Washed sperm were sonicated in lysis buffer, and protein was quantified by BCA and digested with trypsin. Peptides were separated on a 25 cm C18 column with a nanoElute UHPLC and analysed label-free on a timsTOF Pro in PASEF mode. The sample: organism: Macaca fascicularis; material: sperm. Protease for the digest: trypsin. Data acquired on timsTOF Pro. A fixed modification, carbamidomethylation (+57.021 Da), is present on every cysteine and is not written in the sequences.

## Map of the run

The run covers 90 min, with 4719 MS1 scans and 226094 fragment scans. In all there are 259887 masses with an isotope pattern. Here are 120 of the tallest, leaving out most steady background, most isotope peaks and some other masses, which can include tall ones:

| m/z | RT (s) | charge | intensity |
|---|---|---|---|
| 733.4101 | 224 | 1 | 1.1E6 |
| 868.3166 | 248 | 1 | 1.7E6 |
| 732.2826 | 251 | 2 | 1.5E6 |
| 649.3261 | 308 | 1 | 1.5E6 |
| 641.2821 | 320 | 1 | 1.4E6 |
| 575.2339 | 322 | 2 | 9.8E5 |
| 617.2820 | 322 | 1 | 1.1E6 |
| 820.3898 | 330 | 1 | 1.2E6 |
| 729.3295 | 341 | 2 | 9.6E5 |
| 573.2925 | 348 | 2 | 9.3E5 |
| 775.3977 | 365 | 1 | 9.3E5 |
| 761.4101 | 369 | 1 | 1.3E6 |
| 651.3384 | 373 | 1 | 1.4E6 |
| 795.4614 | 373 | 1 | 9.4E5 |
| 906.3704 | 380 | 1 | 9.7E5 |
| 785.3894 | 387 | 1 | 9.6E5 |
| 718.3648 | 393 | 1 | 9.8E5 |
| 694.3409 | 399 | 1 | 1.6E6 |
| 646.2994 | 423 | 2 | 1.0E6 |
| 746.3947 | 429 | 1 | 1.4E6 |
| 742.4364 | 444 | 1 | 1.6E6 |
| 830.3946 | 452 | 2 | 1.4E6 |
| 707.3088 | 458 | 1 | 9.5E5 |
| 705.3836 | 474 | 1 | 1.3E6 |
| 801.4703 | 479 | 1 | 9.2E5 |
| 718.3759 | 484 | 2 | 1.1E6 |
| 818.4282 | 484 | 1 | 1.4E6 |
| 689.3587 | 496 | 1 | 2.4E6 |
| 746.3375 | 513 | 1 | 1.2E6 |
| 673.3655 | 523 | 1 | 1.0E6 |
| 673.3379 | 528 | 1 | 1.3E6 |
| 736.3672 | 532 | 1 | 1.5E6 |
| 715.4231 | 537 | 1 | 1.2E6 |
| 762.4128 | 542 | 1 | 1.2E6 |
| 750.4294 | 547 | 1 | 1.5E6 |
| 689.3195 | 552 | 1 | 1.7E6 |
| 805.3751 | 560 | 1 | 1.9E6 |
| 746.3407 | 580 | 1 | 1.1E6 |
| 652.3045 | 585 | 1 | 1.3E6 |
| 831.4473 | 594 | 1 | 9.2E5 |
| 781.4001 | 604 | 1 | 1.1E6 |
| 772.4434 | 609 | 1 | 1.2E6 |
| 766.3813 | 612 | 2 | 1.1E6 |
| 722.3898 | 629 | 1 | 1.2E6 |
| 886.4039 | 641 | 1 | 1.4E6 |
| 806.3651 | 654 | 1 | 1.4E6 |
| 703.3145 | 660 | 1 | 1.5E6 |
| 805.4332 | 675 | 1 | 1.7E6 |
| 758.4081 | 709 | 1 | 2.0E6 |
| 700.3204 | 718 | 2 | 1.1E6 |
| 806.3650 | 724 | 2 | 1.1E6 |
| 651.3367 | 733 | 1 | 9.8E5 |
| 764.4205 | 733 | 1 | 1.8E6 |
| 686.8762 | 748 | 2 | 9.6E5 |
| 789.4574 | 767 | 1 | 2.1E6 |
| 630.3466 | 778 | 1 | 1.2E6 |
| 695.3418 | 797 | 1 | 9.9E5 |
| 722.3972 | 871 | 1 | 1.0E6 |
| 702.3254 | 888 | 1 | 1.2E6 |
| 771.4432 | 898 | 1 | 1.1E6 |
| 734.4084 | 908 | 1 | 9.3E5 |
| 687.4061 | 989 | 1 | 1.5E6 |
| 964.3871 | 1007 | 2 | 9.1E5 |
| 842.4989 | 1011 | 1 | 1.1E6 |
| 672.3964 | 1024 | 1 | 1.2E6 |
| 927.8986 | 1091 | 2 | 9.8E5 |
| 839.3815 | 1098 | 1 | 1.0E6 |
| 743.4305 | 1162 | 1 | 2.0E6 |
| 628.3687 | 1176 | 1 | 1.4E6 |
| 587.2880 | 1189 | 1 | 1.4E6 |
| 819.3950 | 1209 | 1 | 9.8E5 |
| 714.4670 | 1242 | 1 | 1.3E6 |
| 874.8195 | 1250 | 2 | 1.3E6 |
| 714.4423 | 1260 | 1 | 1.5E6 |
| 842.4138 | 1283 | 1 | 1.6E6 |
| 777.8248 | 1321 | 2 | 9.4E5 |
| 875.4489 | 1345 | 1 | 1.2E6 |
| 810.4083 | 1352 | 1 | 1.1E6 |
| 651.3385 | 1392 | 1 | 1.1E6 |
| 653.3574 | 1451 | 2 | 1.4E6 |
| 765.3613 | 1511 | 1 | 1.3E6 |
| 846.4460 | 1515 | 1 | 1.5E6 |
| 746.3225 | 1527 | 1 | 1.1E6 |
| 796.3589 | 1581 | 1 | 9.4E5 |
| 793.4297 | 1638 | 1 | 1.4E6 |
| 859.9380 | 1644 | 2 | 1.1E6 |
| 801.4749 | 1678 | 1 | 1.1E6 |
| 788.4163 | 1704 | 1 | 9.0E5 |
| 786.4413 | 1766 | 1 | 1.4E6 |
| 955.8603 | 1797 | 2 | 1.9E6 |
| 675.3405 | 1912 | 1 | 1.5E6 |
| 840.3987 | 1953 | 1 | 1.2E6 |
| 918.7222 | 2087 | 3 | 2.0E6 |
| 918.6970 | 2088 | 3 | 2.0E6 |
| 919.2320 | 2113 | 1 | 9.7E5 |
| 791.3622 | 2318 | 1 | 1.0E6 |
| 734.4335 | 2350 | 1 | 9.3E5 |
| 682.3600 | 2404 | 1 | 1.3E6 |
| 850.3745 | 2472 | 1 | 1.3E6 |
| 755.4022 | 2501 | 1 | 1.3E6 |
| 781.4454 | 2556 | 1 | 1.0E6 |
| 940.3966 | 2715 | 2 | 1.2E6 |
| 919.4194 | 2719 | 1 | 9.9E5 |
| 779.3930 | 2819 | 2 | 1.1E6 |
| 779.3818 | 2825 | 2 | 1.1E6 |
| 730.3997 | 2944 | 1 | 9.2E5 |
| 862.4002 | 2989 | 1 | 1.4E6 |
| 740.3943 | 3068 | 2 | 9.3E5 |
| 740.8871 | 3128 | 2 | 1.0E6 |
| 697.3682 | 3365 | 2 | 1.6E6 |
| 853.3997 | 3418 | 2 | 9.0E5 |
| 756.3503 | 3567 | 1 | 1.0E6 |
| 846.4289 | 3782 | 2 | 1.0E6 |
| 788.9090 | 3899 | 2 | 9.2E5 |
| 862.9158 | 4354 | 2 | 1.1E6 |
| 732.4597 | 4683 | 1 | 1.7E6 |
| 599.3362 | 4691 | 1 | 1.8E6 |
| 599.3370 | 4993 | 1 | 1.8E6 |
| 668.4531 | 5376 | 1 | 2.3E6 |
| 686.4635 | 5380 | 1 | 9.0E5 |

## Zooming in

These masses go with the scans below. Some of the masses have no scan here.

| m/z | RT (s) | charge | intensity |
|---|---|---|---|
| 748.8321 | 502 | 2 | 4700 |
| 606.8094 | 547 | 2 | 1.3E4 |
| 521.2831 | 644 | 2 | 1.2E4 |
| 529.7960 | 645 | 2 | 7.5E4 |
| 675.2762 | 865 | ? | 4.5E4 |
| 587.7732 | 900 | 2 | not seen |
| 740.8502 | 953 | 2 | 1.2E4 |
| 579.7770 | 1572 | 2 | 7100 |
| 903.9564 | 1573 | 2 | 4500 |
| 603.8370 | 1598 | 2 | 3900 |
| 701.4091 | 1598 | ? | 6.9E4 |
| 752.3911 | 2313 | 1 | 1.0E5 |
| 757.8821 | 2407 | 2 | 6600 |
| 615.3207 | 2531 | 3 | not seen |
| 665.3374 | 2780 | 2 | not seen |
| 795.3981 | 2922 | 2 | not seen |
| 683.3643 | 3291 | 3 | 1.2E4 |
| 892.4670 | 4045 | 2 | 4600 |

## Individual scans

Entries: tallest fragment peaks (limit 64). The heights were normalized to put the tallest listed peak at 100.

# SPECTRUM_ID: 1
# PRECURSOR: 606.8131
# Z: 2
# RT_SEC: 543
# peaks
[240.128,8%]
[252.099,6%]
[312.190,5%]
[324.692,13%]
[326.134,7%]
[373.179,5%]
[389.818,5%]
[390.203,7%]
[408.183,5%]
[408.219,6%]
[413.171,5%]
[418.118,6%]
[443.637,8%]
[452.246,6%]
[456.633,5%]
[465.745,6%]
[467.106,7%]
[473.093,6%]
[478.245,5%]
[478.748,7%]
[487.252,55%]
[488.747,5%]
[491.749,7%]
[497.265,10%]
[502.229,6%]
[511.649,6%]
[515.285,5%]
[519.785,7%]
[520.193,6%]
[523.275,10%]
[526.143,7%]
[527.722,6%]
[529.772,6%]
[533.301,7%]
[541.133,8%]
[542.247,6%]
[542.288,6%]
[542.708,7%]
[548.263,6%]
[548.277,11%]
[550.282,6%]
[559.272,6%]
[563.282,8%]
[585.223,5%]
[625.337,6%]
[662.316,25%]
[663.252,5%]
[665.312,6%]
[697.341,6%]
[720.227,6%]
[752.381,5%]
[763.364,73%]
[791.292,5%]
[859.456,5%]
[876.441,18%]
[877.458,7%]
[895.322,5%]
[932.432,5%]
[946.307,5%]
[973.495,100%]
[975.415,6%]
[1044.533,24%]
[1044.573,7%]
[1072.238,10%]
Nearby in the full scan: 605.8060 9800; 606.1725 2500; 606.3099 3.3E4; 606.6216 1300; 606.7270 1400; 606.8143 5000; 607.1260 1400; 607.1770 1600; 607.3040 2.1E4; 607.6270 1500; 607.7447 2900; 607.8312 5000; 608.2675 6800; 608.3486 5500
Call: PAAPLTNASSQR
Match probability: 99%
Interpreted peaks: b(3)+ (240.128), PLT internal (312.190), y(3)-NH3+ (373.179), y(3)+ (390.203), y(9)-H2O++ (478.245), y(9)++ (487.252), PLTNA internal (497.265), b(6)-H2O+ (533.301), y(5)+ (548.277), y(6)+ (662.316), y(7)+ (763.364), y(8)+ (876.441), y(9)+ (973.495), y(10)+ (1044.533)

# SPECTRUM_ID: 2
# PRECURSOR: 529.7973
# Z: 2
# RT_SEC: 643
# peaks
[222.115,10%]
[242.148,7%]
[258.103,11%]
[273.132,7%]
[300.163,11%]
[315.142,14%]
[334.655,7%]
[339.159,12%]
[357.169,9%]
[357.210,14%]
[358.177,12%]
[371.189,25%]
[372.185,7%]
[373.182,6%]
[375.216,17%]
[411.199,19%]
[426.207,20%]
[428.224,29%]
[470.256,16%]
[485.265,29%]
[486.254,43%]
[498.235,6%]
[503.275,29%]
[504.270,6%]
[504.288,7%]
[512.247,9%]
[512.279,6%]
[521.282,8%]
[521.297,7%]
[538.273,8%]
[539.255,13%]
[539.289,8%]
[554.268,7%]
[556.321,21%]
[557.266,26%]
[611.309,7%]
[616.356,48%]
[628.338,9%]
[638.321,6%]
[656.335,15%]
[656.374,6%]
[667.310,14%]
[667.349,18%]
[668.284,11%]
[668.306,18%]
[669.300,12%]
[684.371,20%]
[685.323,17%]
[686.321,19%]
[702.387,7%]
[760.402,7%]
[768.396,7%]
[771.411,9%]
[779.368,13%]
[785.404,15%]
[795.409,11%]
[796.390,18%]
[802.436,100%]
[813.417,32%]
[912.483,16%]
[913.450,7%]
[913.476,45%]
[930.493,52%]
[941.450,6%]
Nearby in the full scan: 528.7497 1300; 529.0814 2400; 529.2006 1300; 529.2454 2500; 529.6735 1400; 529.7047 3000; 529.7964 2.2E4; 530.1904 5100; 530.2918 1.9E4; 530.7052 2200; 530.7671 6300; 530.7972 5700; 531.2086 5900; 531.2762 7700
Call: KQWLQEVK
Match probability: 99%
Interpreted peaks: LQ internal (242.148), QE internal (258.103), QW internal (315.142), y(3)-H2O+ (357.210), LQE internal (371.189), y(3)+ (375.216), b(3)-NH3+ (426.207), QWL internal (428.224), LQEV internal (470.256), y(4)-H2O+ (485.265), y(4)-NH3+ (486.254), y(4)+ (503.275), prec-NH3++ (521.282), b(4)-NH3+ (539.289), b(4)+ (556.321), WLQE internal (557.266), y(5)+ (616.356), b(5)-NH3+ (667.349), b(5)+ (684.371), y(6)-NH3+ (785.404), b(6)-H2O+ (795.409), b(6)-NH3+ (796.390), y(6)+ (802.436), b(6)+ (813.417), b(7)+ (912.483), y(7)-NH3+ (913.476), y(7)+ (930.493)

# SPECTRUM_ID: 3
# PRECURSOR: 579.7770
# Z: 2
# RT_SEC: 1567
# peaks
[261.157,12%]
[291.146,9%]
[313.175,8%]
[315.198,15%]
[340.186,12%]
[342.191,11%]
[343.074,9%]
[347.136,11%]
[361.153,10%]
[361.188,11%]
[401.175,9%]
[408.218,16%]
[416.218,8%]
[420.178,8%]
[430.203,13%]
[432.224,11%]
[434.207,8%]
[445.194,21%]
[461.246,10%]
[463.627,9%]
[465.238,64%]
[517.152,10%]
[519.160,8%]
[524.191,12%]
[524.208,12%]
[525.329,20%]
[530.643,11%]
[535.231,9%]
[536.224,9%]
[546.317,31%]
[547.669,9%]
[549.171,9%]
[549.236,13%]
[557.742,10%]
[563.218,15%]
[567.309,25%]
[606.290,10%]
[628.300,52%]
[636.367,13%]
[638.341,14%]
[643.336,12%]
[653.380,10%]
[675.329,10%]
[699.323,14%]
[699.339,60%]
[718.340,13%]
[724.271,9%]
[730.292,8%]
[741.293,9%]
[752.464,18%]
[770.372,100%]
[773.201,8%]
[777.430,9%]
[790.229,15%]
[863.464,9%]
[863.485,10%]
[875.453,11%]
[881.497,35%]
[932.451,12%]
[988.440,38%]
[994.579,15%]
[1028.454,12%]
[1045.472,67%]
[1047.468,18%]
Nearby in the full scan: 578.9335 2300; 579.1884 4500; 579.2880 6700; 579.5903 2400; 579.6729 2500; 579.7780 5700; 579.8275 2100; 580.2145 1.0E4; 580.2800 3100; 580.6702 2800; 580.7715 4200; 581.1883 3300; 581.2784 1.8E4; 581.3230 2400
Call: LGSMAAYGFNK
Match probability: 99%
Interpreted peaks: GSMA internal (347.136), y(3)+ (408.218), y(4)+ (465.238), y(5)+ (628.300), y(6)+ (699.339), y(7)+ (770.372), y(9)+ (988.440)

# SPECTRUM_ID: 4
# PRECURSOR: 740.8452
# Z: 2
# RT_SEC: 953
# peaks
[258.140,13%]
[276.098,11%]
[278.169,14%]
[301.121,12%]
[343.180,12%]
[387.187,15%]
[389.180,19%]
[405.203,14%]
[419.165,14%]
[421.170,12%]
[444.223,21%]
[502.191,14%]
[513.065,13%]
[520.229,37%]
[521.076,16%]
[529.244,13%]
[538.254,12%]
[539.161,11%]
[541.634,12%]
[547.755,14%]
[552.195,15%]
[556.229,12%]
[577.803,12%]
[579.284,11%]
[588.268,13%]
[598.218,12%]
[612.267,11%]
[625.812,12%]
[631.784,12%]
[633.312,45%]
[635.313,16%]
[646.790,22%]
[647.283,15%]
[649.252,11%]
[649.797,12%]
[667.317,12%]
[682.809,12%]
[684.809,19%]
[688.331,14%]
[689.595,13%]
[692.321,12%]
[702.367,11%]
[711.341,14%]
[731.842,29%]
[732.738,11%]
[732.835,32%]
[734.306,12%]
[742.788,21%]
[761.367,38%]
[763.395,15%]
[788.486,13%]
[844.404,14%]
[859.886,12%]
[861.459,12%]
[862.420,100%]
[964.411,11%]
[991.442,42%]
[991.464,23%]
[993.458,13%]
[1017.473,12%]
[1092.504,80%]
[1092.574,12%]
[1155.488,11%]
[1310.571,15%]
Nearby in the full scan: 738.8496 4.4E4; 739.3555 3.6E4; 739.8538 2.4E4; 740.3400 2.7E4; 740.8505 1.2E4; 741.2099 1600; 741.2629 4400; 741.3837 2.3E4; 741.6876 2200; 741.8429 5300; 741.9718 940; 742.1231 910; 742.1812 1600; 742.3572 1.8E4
Call: VASMTETQIDETR
Match probability: 99%
Interpreted peaks: b(3)+ (258.140), b(4)+ (389.180), y(3)+ (405.203), y(4)+ (520.229), y(5)+ (633.312), y(11)-H2O++ (646.790), y(11)-NH3++ (647.283), prec-H2O++ (731.842), y(6)+ (761.367), y(7)-H2O+ (844.404), y(7)+ (862.420), y(8)+ (991.464), y(9)+ (1092.504), y(11)+ (1310.571)

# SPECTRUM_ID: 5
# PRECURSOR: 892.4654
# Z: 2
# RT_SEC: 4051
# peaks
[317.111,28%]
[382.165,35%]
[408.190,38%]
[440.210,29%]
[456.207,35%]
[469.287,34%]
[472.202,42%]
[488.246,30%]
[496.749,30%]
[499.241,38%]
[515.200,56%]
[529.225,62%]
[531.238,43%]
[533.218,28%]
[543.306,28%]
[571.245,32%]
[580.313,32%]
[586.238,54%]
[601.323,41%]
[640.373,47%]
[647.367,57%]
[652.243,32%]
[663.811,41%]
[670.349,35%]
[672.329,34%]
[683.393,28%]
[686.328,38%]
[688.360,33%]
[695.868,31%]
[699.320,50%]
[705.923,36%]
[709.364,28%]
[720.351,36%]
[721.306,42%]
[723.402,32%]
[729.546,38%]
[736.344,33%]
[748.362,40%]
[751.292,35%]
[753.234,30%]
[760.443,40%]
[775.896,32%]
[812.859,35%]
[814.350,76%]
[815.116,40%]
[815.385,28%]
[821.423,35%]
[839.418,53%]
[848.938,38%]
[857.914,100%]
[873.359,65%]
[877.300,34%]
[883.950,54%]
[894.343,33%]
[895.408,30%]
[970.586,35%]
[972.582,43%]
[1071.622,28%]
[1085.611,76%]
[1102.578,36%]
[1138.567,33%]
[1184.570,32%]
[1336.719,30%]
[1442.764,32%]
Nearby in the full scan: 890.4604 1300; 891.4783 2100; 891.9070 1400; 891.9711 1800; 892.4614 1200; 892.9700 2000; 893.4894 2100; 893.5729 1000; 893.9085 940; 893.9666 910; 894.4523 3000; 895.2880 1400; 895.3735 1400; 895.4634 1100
Call: AAAEADGIDPLINVLSSK
Match probability: 85%
Interpreted peaks: b(6)+ (529.225), y(10)++ (543.306), b(7)+ (586.238), y(6)+ (647.367), b(8)+ (699.320), y(7)+ (760.443), b(9)+ (814.350), y(16)++ (821.423), prec-NH3++ (883.950), y(9)+ (970.586), y(10)+ (1085.611)

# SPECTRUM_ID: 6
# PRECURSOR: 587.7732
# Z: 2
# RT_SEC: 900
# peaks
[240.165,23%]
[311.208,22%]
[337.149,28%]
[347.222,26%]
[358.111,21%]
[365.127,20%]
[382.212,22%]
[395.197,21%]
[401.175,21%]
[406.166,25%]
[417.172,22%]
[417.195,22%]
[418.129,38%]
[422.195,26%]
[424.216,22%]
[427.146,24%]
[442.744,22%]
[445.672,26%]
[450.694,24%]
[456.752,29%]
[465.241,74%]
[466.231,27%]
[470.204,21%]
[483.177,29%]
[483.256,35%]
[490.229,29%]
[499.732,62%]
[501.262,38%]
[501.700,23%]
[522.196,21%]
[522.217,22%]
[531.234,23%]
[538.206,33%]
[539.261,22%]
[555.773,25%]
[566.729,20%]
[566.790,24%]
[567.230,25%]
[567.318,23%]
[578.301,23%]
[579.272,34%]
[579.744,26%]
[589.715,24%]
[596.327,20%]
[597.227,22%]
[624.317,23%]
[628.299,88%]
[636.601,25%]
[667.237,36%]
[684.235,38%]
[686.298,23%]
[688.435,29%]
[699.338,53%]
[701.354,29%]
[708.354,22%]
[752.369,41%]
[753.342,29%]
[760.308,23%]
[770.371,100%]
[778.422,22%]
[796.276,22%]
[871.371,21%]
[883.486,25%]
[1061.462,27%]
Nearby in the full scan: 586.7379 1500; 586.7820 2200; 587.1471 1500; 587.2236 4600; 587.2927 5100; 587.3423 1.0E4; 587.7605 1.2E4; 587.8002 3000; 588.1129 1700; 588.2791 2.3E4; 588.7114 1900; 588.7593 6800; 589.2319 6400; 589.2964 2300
Against scan 3, this peptide measures about 15.99 Da heavier. Recurring here: scan 3's y(4)+, y(5)+, y(6)+ and y(7)+.
Call: LGSM[Oxidation]AAYGFNK
Match probability: 99%
Interpreted peaks: y(8)-NH3++ (450.694), y(4)+ (465.241), y(10)++ (531.234), prec-CH4SO++ (555.773), y(5)+ (628.299), y(6)+ (699.338), y(7)-NH3+ (753.342), y(7)+ (770.371), y(10)+ (1061.462)

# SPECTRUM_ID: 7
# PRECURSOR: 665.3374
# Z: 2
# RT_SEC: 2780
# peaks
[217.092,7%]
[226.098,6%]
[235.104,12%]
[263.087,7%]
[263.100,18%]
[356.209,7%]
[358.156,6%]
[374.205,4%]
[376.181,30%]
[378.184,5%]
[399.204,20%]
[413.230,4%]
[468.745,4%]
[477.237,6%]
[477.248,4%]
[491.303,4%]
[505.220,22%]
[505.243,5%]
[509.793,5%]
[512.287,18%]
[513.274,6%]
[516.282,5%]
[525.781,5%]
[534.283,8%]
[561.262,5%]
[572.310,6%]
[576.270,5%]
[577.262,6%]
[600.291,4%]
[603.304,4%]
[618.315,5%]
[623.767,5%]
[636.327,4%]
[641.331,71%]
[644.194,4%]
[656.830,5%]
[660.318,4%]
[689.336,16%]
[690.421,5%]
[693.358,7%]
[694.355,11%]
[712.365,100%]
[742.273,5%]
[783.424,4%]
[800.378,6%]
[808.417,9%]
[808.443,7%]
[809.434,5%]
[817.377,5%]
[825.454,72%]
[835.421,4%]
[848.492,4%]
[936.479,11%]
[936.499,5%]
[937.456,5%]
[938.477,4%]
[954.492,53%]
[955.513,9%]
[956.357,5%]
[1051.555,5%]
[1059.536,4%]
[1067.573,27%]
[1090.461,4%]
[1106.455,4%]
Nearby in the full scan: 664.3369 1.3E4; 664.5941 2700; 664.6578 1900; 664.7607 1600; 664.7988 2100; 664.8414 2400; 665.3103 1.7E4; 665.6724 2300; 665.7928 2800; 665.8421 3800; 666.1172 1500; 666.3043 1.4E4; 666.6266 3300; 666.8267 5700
Call: DFLELAEIHSR
Match probability: 99%
Interpreted peaks: a(2)+ (235.104), b(2)+ (263.100), b(3)+ (376.181), y(3)+ (399.204), y(7)++ (413.230), y(8)-H2O++ (468.745), b(4)+ (505.220), y(4)+ (512.287), y(9)-NH3++ (525.781), y(9)++ (534.283), b(5)-H2O+ (600.291), b(5)+ (618.315), y(5)+ (641.331), prec-NH3++ (656.830), b(6)+ (689.336), y(6)-H2O+ (694.355), y(6)+ (712.365), b(7)-H2O+ (800.378), y(7)-NH3+ (808.417), y(7)+ (825.454), y(8)-H2O+ (936.499), y(8)-NH3+ (937.456), y(8)+ (954.492), y(9)+ (1067.573)

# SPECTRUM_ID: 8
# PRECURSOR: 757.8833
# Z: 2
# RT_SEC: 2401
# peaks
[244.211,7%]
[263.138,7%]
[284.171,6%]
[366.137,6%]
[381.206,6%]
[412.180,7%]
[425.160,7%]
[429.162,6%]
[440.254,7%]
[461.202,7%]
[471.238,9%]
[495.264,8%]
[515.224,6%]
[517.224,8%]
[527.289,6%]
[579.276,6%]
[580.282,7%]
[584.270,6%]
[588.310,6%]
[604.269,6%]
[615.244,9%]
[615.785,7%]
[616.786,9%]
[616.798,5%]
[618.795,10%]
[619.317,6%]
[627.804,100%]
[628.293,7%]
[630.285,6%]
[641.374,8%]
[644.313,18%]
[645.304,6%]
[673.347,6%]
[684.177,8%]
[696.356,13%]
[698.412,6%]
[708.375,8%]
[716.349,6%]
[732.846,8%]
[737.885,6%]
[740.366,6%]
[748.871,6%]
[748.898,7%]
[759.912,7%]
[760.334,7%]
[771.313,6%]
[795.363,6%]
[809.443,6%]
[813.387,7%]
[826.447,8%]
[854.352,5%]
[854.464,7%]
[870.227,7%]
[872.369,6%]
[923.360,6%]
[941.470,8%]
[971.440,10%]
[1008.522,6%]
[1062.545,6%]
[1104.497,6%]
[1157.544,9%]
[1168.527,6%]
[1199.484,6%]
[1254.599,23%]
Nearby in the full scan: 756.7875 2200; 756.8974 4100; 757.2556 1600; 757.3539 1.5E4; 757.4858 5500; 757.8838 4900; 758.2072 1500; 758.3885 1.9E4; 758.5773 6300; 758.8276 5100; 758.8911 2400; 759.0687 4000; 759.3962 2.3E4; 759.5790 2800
Call: FIPSEDWISGVHK
Match probability: 99%
Interpreted peaks: y(2)+ (284.171), y(4)+ (440.254), y(8)++ (471.238), y(5)+ (527.289), y(10)++ (579.276), y(11)-H2O++ (618.795), y(11)++ (627.804), prec-H2O++ (748.871), y(7)+ (826.447), y(8)+ (941.470), y(10)+ (1157.544), y(11)+ (1254.599)

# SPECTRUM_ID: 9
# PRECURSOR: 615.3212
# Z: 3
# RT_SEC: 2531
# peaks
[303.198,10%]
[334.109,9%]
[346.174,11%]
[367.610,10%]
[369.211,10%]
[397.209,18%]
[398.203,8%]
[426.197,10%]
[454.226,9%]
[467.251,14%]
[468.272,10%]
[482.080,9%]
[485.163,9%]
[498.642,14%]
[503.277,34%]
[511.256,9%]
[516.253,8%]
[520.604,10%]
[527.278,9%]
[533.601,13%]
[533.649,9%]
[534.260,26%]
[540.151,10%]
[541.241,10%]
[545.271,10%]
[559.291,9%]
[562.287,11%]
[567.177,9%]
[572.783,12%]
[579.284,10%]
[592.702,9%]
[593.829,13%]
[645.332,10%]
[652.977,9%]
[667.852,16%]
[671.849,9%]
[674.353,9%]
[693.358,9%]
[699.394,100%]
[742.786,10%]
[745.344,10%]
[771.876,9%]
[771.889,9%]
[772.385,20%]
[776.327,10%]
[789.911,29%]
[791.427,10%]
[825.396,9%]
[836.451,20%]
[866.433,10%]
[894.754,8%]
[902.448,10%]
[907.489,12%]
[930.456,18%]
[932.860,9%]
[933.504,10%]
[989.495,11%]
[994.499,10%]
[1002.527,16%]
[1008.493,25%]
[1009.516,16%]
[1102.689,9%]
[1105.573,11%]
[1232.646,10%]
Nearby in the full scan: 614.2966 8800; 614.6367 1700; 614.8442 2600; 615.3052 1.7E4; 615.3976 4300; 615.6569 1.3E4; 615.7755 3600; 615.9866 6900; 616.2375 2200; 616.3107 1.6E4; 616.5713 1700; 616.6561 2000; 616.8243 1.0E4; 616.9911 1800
Call: DPATARDPIAPPGPPFPK
Match probability: 60%
Interpreted peaks: y(8)+ (836.451), y(9)+ (907.489), b(10)+ (1008.493), y(12)+ (1232.646)

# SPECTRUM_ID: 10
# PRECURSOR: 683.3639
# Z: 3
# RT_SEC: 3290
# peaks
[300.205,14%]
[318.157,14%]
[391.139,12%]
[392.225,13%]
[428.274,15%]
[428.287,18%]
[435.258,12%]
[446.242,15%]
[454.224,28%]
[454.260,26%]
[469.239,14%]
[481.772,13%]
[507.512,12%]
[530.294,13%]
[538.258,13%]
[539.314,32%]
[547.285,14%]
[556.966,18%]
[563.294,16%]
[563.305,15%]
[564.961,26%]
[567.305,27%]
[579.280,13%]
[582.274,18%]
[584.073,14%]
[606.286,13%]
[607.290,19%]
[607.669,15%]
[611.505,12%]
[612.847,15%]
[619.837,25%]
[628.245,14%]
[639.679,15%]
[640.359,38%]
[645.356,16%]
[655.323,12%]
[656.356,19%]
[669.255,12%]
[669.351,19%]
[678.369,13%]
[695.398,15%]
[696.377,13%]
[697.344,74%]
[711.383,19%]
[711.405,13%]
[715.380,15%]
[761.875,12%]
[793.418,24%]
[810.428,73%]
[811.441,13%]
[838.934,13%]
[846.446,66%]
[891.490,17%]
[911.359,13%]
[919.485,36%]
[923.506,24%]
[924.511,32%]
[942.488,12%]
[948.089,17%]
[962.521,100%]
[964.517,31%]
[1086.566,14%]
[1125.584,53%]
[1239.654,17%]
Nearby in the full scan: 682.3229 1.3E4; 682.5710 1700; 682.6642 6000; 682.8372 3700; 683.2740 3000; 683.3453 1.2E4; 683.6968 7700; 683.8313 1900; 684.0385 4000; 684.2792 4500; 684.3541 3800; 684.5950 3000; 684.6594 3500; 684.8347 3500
Call: DLKPENLLYAT[Dehydrated]PAPDAPLK
Match probability: 85%
Interpreted peaks: y(4)+ (428.287), y(9)++ (446.242), PENL internal (454.224), b(4)+ (454.260), KPEN internal (469.239), y(10)++ (481.772), y(11)++ (563.305), PENLL internal (567.305), y(12)++ (619.837), y(6)+ (640.359), b(12)++ (669.351), b(13)-NH3++ (696.377), b(6)+ (697.344), y(7)+ (711.405), b(7)-NH3+ (793.418), b(7)+ (810.428), b(16)++ (846.446), y(9)+ (891.490), b(8)+ (923.506), b(18)-H2O++ (942.488), y(10)+ (962.521), b(9)+ (1086.566), y(11)+ (1125.584)

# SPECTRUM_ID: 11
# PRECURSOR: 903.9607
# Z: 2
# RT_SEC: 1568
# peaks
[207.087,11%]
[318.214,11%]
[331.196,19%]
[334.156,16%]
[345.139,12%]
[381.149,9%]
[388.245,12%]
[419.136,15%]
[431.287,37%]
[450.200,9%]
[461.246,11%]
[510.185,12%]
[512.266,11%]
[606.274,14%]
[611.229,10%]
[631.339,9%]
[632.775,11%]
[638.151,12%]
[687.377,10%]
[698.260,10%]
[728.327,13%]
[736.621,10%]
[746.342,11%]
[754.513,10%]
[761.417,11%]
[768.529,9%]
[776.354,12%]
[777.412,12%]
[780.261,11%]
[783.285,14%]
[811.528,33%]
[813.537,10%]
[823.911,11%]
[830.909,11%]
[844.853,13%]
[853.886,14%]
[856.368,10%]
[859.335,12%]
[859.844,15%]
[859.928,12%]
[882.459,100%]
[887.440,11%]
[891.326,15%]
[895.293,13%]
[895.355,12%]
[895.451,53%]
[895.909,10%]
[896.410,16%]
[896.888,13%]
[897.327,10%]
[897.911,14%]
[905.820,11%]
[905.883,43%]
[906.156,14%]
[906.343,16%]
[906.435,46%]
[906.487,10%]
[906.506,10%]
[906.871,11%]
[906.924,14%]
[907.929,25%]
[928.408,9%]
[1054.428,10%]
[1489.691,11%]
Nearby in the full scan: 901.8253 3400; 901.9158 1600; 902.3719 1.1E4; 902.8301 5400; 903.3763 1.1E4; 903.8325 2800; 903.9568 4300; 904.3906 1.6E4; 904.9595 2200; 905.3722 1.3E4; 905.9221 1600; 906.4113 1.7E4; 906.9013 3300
Call: HNEETGDNVGPLIIK[Carbamyl]K
Match probability: 65%
Could also be: HNEETGDNVGPLIIKK[Carbamyl] 10%
Interpreted peaks, assuming the first: y(2)+ (318.214), b(3)+ (381.149), y(3)+ (431.287), b(4)+ (510.185), b(5)+ (611.229), y(6)+ (754.513), b(7)+ (783.285), y(7)+ (811.528), b(15)++ (830.909), prec-NH3++ (895.451), b(8)+ (897.327)

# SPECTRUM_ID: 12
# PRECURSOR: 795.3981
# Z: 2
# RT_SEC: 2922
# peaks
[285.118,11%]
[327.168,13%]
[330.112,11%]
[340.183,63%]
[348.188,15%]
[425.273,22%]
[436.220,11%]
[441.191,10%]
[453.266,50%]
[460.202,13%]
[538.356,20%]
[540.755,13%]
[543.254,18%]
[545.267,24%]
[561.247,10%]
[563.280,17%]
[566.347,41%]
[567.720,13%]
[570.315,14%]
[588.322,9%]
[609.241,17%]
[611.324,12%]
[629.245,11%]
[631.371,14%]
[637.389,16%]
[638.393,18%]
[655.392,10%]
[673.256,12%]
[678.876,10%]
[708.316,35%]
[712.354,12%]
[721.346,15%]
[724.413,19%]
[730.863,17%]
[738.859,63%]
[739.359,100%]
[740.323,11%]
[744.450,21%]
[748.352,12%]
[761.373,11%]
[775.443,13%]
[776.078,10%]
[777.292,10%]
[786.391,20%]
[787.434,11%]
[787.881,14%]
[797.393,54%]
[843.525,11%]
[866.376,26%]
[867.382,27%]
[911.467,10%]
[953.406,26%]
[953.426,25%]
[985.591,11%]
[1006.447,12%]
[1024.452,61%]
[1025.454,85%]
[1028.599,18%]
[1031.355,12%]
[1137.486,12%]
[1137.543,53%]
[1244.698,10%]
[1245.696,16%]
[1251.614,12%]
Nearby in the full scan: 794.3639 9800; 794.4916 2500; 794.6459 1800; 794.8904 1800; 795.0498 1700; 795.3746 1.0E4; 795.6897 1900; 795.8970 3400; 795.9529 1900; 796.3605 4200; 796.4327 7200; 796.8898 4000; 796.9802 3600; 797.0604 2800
Call: IPELLASGTVDDMTK
Match probability: 99%
Interpreted peaks: b(3)+ (340.183), a(4)+ (425.273), b(4)+ (453.266), a(5)+ (538.356), b(5)+ (566.347), y(5)+ (609.241), b(6)+ (637.389), y(6)+ (708.316), b(7)+ (724.413), y(14)++ (738.859), y(14)++ 13C (739.359), prec-H2O++ (786.391), y(8)+ (866.376), y(8)+ 13C (867.382), y(9)+ (953.426), y(10)-H2O+ (1006.447), y(10)+ (1024.452), y(11)+ (1137.543)

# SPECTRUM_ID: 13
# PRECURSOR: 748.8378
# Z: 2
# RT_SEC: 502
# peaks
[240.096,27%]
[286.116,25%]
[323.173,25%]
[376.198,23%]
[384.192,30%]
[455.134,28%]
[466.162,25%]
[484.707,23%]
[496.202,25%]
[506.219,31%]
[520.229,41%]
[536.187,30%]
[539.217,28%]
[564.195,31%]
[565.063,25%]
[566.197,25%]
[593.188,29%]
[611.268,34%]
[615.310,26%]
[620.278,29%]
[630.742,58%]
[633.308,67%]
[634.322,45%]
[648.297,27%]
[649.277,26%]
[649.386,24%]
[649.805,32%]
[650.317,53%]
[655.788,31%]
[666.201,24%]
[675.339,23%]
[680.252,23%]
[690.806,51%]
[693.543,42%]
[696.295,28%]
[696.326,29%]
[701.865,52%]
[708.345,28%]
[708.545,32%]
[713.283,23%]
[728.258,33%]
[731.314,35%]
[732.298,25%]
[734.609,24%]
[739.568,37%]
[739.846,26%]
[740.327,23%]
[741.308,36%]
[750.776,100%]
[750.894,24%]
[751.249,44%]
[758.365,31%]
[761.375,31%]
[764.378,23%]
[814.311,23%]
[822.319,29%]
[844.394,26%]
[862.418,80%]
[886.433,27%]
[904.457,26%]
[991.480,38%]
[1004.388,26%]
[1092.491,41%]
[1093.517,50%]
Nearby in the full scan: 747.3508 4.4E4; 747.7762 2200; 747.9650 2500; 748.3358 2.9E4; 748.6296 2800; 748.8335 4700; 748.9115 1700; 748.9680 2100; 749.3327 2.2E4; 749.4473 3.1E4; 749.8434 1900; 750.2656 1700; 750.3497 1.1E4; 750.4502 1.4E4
Against scan 4, this peptide measures about 15.99 Da heavier. The peaks in common include that scan's y(4)+, y(5)+, y(6)+, y(7)+ and y(8)+.
Call: VASM[Oxidation]TETQIDETR
Match probability: 99%
Interpreted peaks: b(5)+ (506.219), y(4)+ (520.229), y(10)-H2O++ (611.268), y(5)-H2O+ (615.310), y(10)++ (620.278), y(5)+ (633.308), y(12)-NH3++ (690.806), prec-H2O++ (739.846), prec-NH3++ (740.327), y(6)+ (761.375), y(7)-H2O+ (844.394), y(7)+ (862.418), y(8)+ (991.480), b(10)+ (1092.491)

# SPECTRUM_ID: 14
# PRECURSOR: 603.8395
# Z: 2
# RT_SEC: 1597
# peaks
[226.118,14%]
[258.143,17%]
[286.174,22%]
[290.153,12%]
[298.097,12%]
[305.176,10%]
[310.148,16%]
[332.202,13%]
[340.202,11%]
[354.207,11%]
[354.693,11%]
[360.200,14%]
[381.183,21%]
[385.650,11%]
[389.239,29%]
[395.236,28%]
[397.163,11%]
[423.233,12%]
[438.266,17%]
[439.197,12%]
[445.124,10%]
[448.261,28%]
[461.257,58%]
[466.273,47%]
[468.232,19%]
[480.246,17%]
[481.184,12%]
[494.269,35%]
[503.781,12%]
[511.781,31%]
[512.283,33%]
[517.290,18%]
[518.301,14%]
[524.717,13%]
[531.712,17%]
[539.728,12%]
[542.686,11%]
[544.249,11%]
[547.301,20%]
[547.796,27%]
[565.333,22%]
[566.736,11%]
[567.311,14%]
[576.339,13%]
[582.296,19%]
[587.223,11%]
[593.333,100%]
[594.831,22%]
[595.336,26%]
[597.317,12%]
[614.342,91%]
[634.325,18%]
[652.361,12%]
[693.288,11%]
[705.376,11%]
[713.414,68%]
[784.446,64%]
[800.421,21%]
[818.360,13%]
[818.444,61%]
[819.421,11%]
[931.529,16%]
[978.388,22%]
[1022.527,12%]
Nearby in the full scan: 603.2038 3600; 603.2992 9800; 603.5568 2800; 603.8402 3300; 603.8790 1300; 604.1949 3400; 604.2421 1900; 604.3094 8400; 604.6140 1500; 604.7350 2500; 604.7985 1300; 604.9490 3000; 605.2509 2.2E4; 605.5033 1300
Call: LATHAVPQLEK
Match probability: 99%
Interpreted peaks: PQ internal (226.118), y(2)-H2O+ (258.143), b(3)+ (286.174), ATH internal (310.148), ATHA internal (381.183), y(3)+ (389.239), a(4)+ (395.236), b(4)+ (423.233), VPQL internal (438.266), y(8)++ (461.257), b(9)++ (466.273), b(5)+ (494.269), y(9)++ (511.781), y(9)++ 13C (512.283), y(4)+ (517.290), y(10)++ (547.301), b(6)+ (593.333), prec-H2O++ (594.831), prec-NH3++ (595.336), y(5)-NH3+ (597.317), y(5)+ (614.342), y(6)+ (713.414), y(7)+ (784.446), b(8)-H2O+ (800.421), b(8)+ (818.444), b(9)+ (931.529)

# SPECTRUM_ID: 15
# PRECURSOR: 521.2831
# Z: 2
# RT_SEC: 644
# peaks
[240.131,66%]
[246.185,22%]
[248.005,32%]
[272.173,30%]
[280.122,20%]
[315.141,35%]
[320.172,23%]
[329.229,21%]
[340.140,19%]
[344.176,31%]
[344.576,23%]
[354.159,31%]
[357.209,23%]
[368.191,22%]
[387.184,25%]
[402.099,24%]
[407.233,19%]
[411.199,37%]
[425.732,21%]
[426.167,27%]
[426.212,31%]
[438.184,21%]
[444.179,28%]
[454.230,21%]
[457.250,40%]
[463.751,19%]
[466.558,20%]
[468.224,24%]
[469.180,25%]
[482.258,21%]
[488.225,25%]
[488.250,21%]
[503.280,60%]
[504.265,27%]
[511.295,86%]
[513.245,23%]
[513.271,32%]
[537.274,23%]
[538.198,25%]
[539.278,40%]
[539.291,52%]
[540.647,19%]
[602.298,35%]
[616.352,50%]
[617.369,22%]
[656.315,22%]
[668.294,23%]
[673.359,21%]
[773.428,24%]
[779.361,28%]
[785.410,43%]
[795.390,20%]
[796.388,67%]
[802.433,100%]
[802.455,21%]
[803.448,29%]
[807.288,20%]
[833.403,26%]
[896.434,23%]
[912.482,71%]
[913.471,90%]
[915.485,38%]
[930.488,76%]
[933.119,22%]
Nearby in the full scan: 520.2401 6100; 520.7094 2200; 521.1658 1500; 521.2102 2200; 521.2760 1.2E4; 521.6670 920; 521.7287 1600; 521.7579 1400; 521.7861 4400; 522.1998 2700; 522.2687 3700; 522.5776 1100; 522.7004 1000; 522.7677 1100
Call: no reliable match

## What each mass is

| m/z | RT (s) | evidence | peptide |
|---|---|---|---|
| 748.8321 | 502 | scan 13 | VASM[Oxidation]TETQIDETR |
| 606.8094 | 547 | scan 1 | PAAPLTNASSQR |
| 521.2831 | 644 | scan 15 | not assigned |
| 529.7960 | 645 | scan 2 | KQWLQEVK |
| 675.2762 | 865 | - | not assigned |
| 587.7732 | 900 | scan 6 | LGSM[Oxidation]AAYGFNK |
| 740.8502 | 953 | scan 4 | VASMTETQIDETR |
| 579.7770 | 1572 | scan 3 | LGSMAAYGFNK |
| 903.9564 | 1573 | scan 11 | HNEETGDNVGPLIIK[Carbamyl]K (uncertain) |
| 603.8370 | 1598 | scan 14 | LATHAVPQLEK |
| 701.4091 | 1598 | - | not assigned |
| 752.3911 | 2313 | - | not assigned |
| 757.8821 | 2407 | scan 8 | FIPSEDWISGVHK |
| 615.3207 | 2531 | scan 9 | DPATARDPIAPPGPPFPK (uncertain) |
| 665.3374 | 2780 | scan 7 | DFLELAEIHSR |
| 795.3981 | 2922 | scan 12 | IPELLASGTVDDMTK |
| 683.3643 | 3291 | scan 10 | DLKPENLLYAT[Dehydrated]PAPDAPLK |
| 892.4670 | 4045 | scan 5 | AAAEADGIDPLINVLSSK |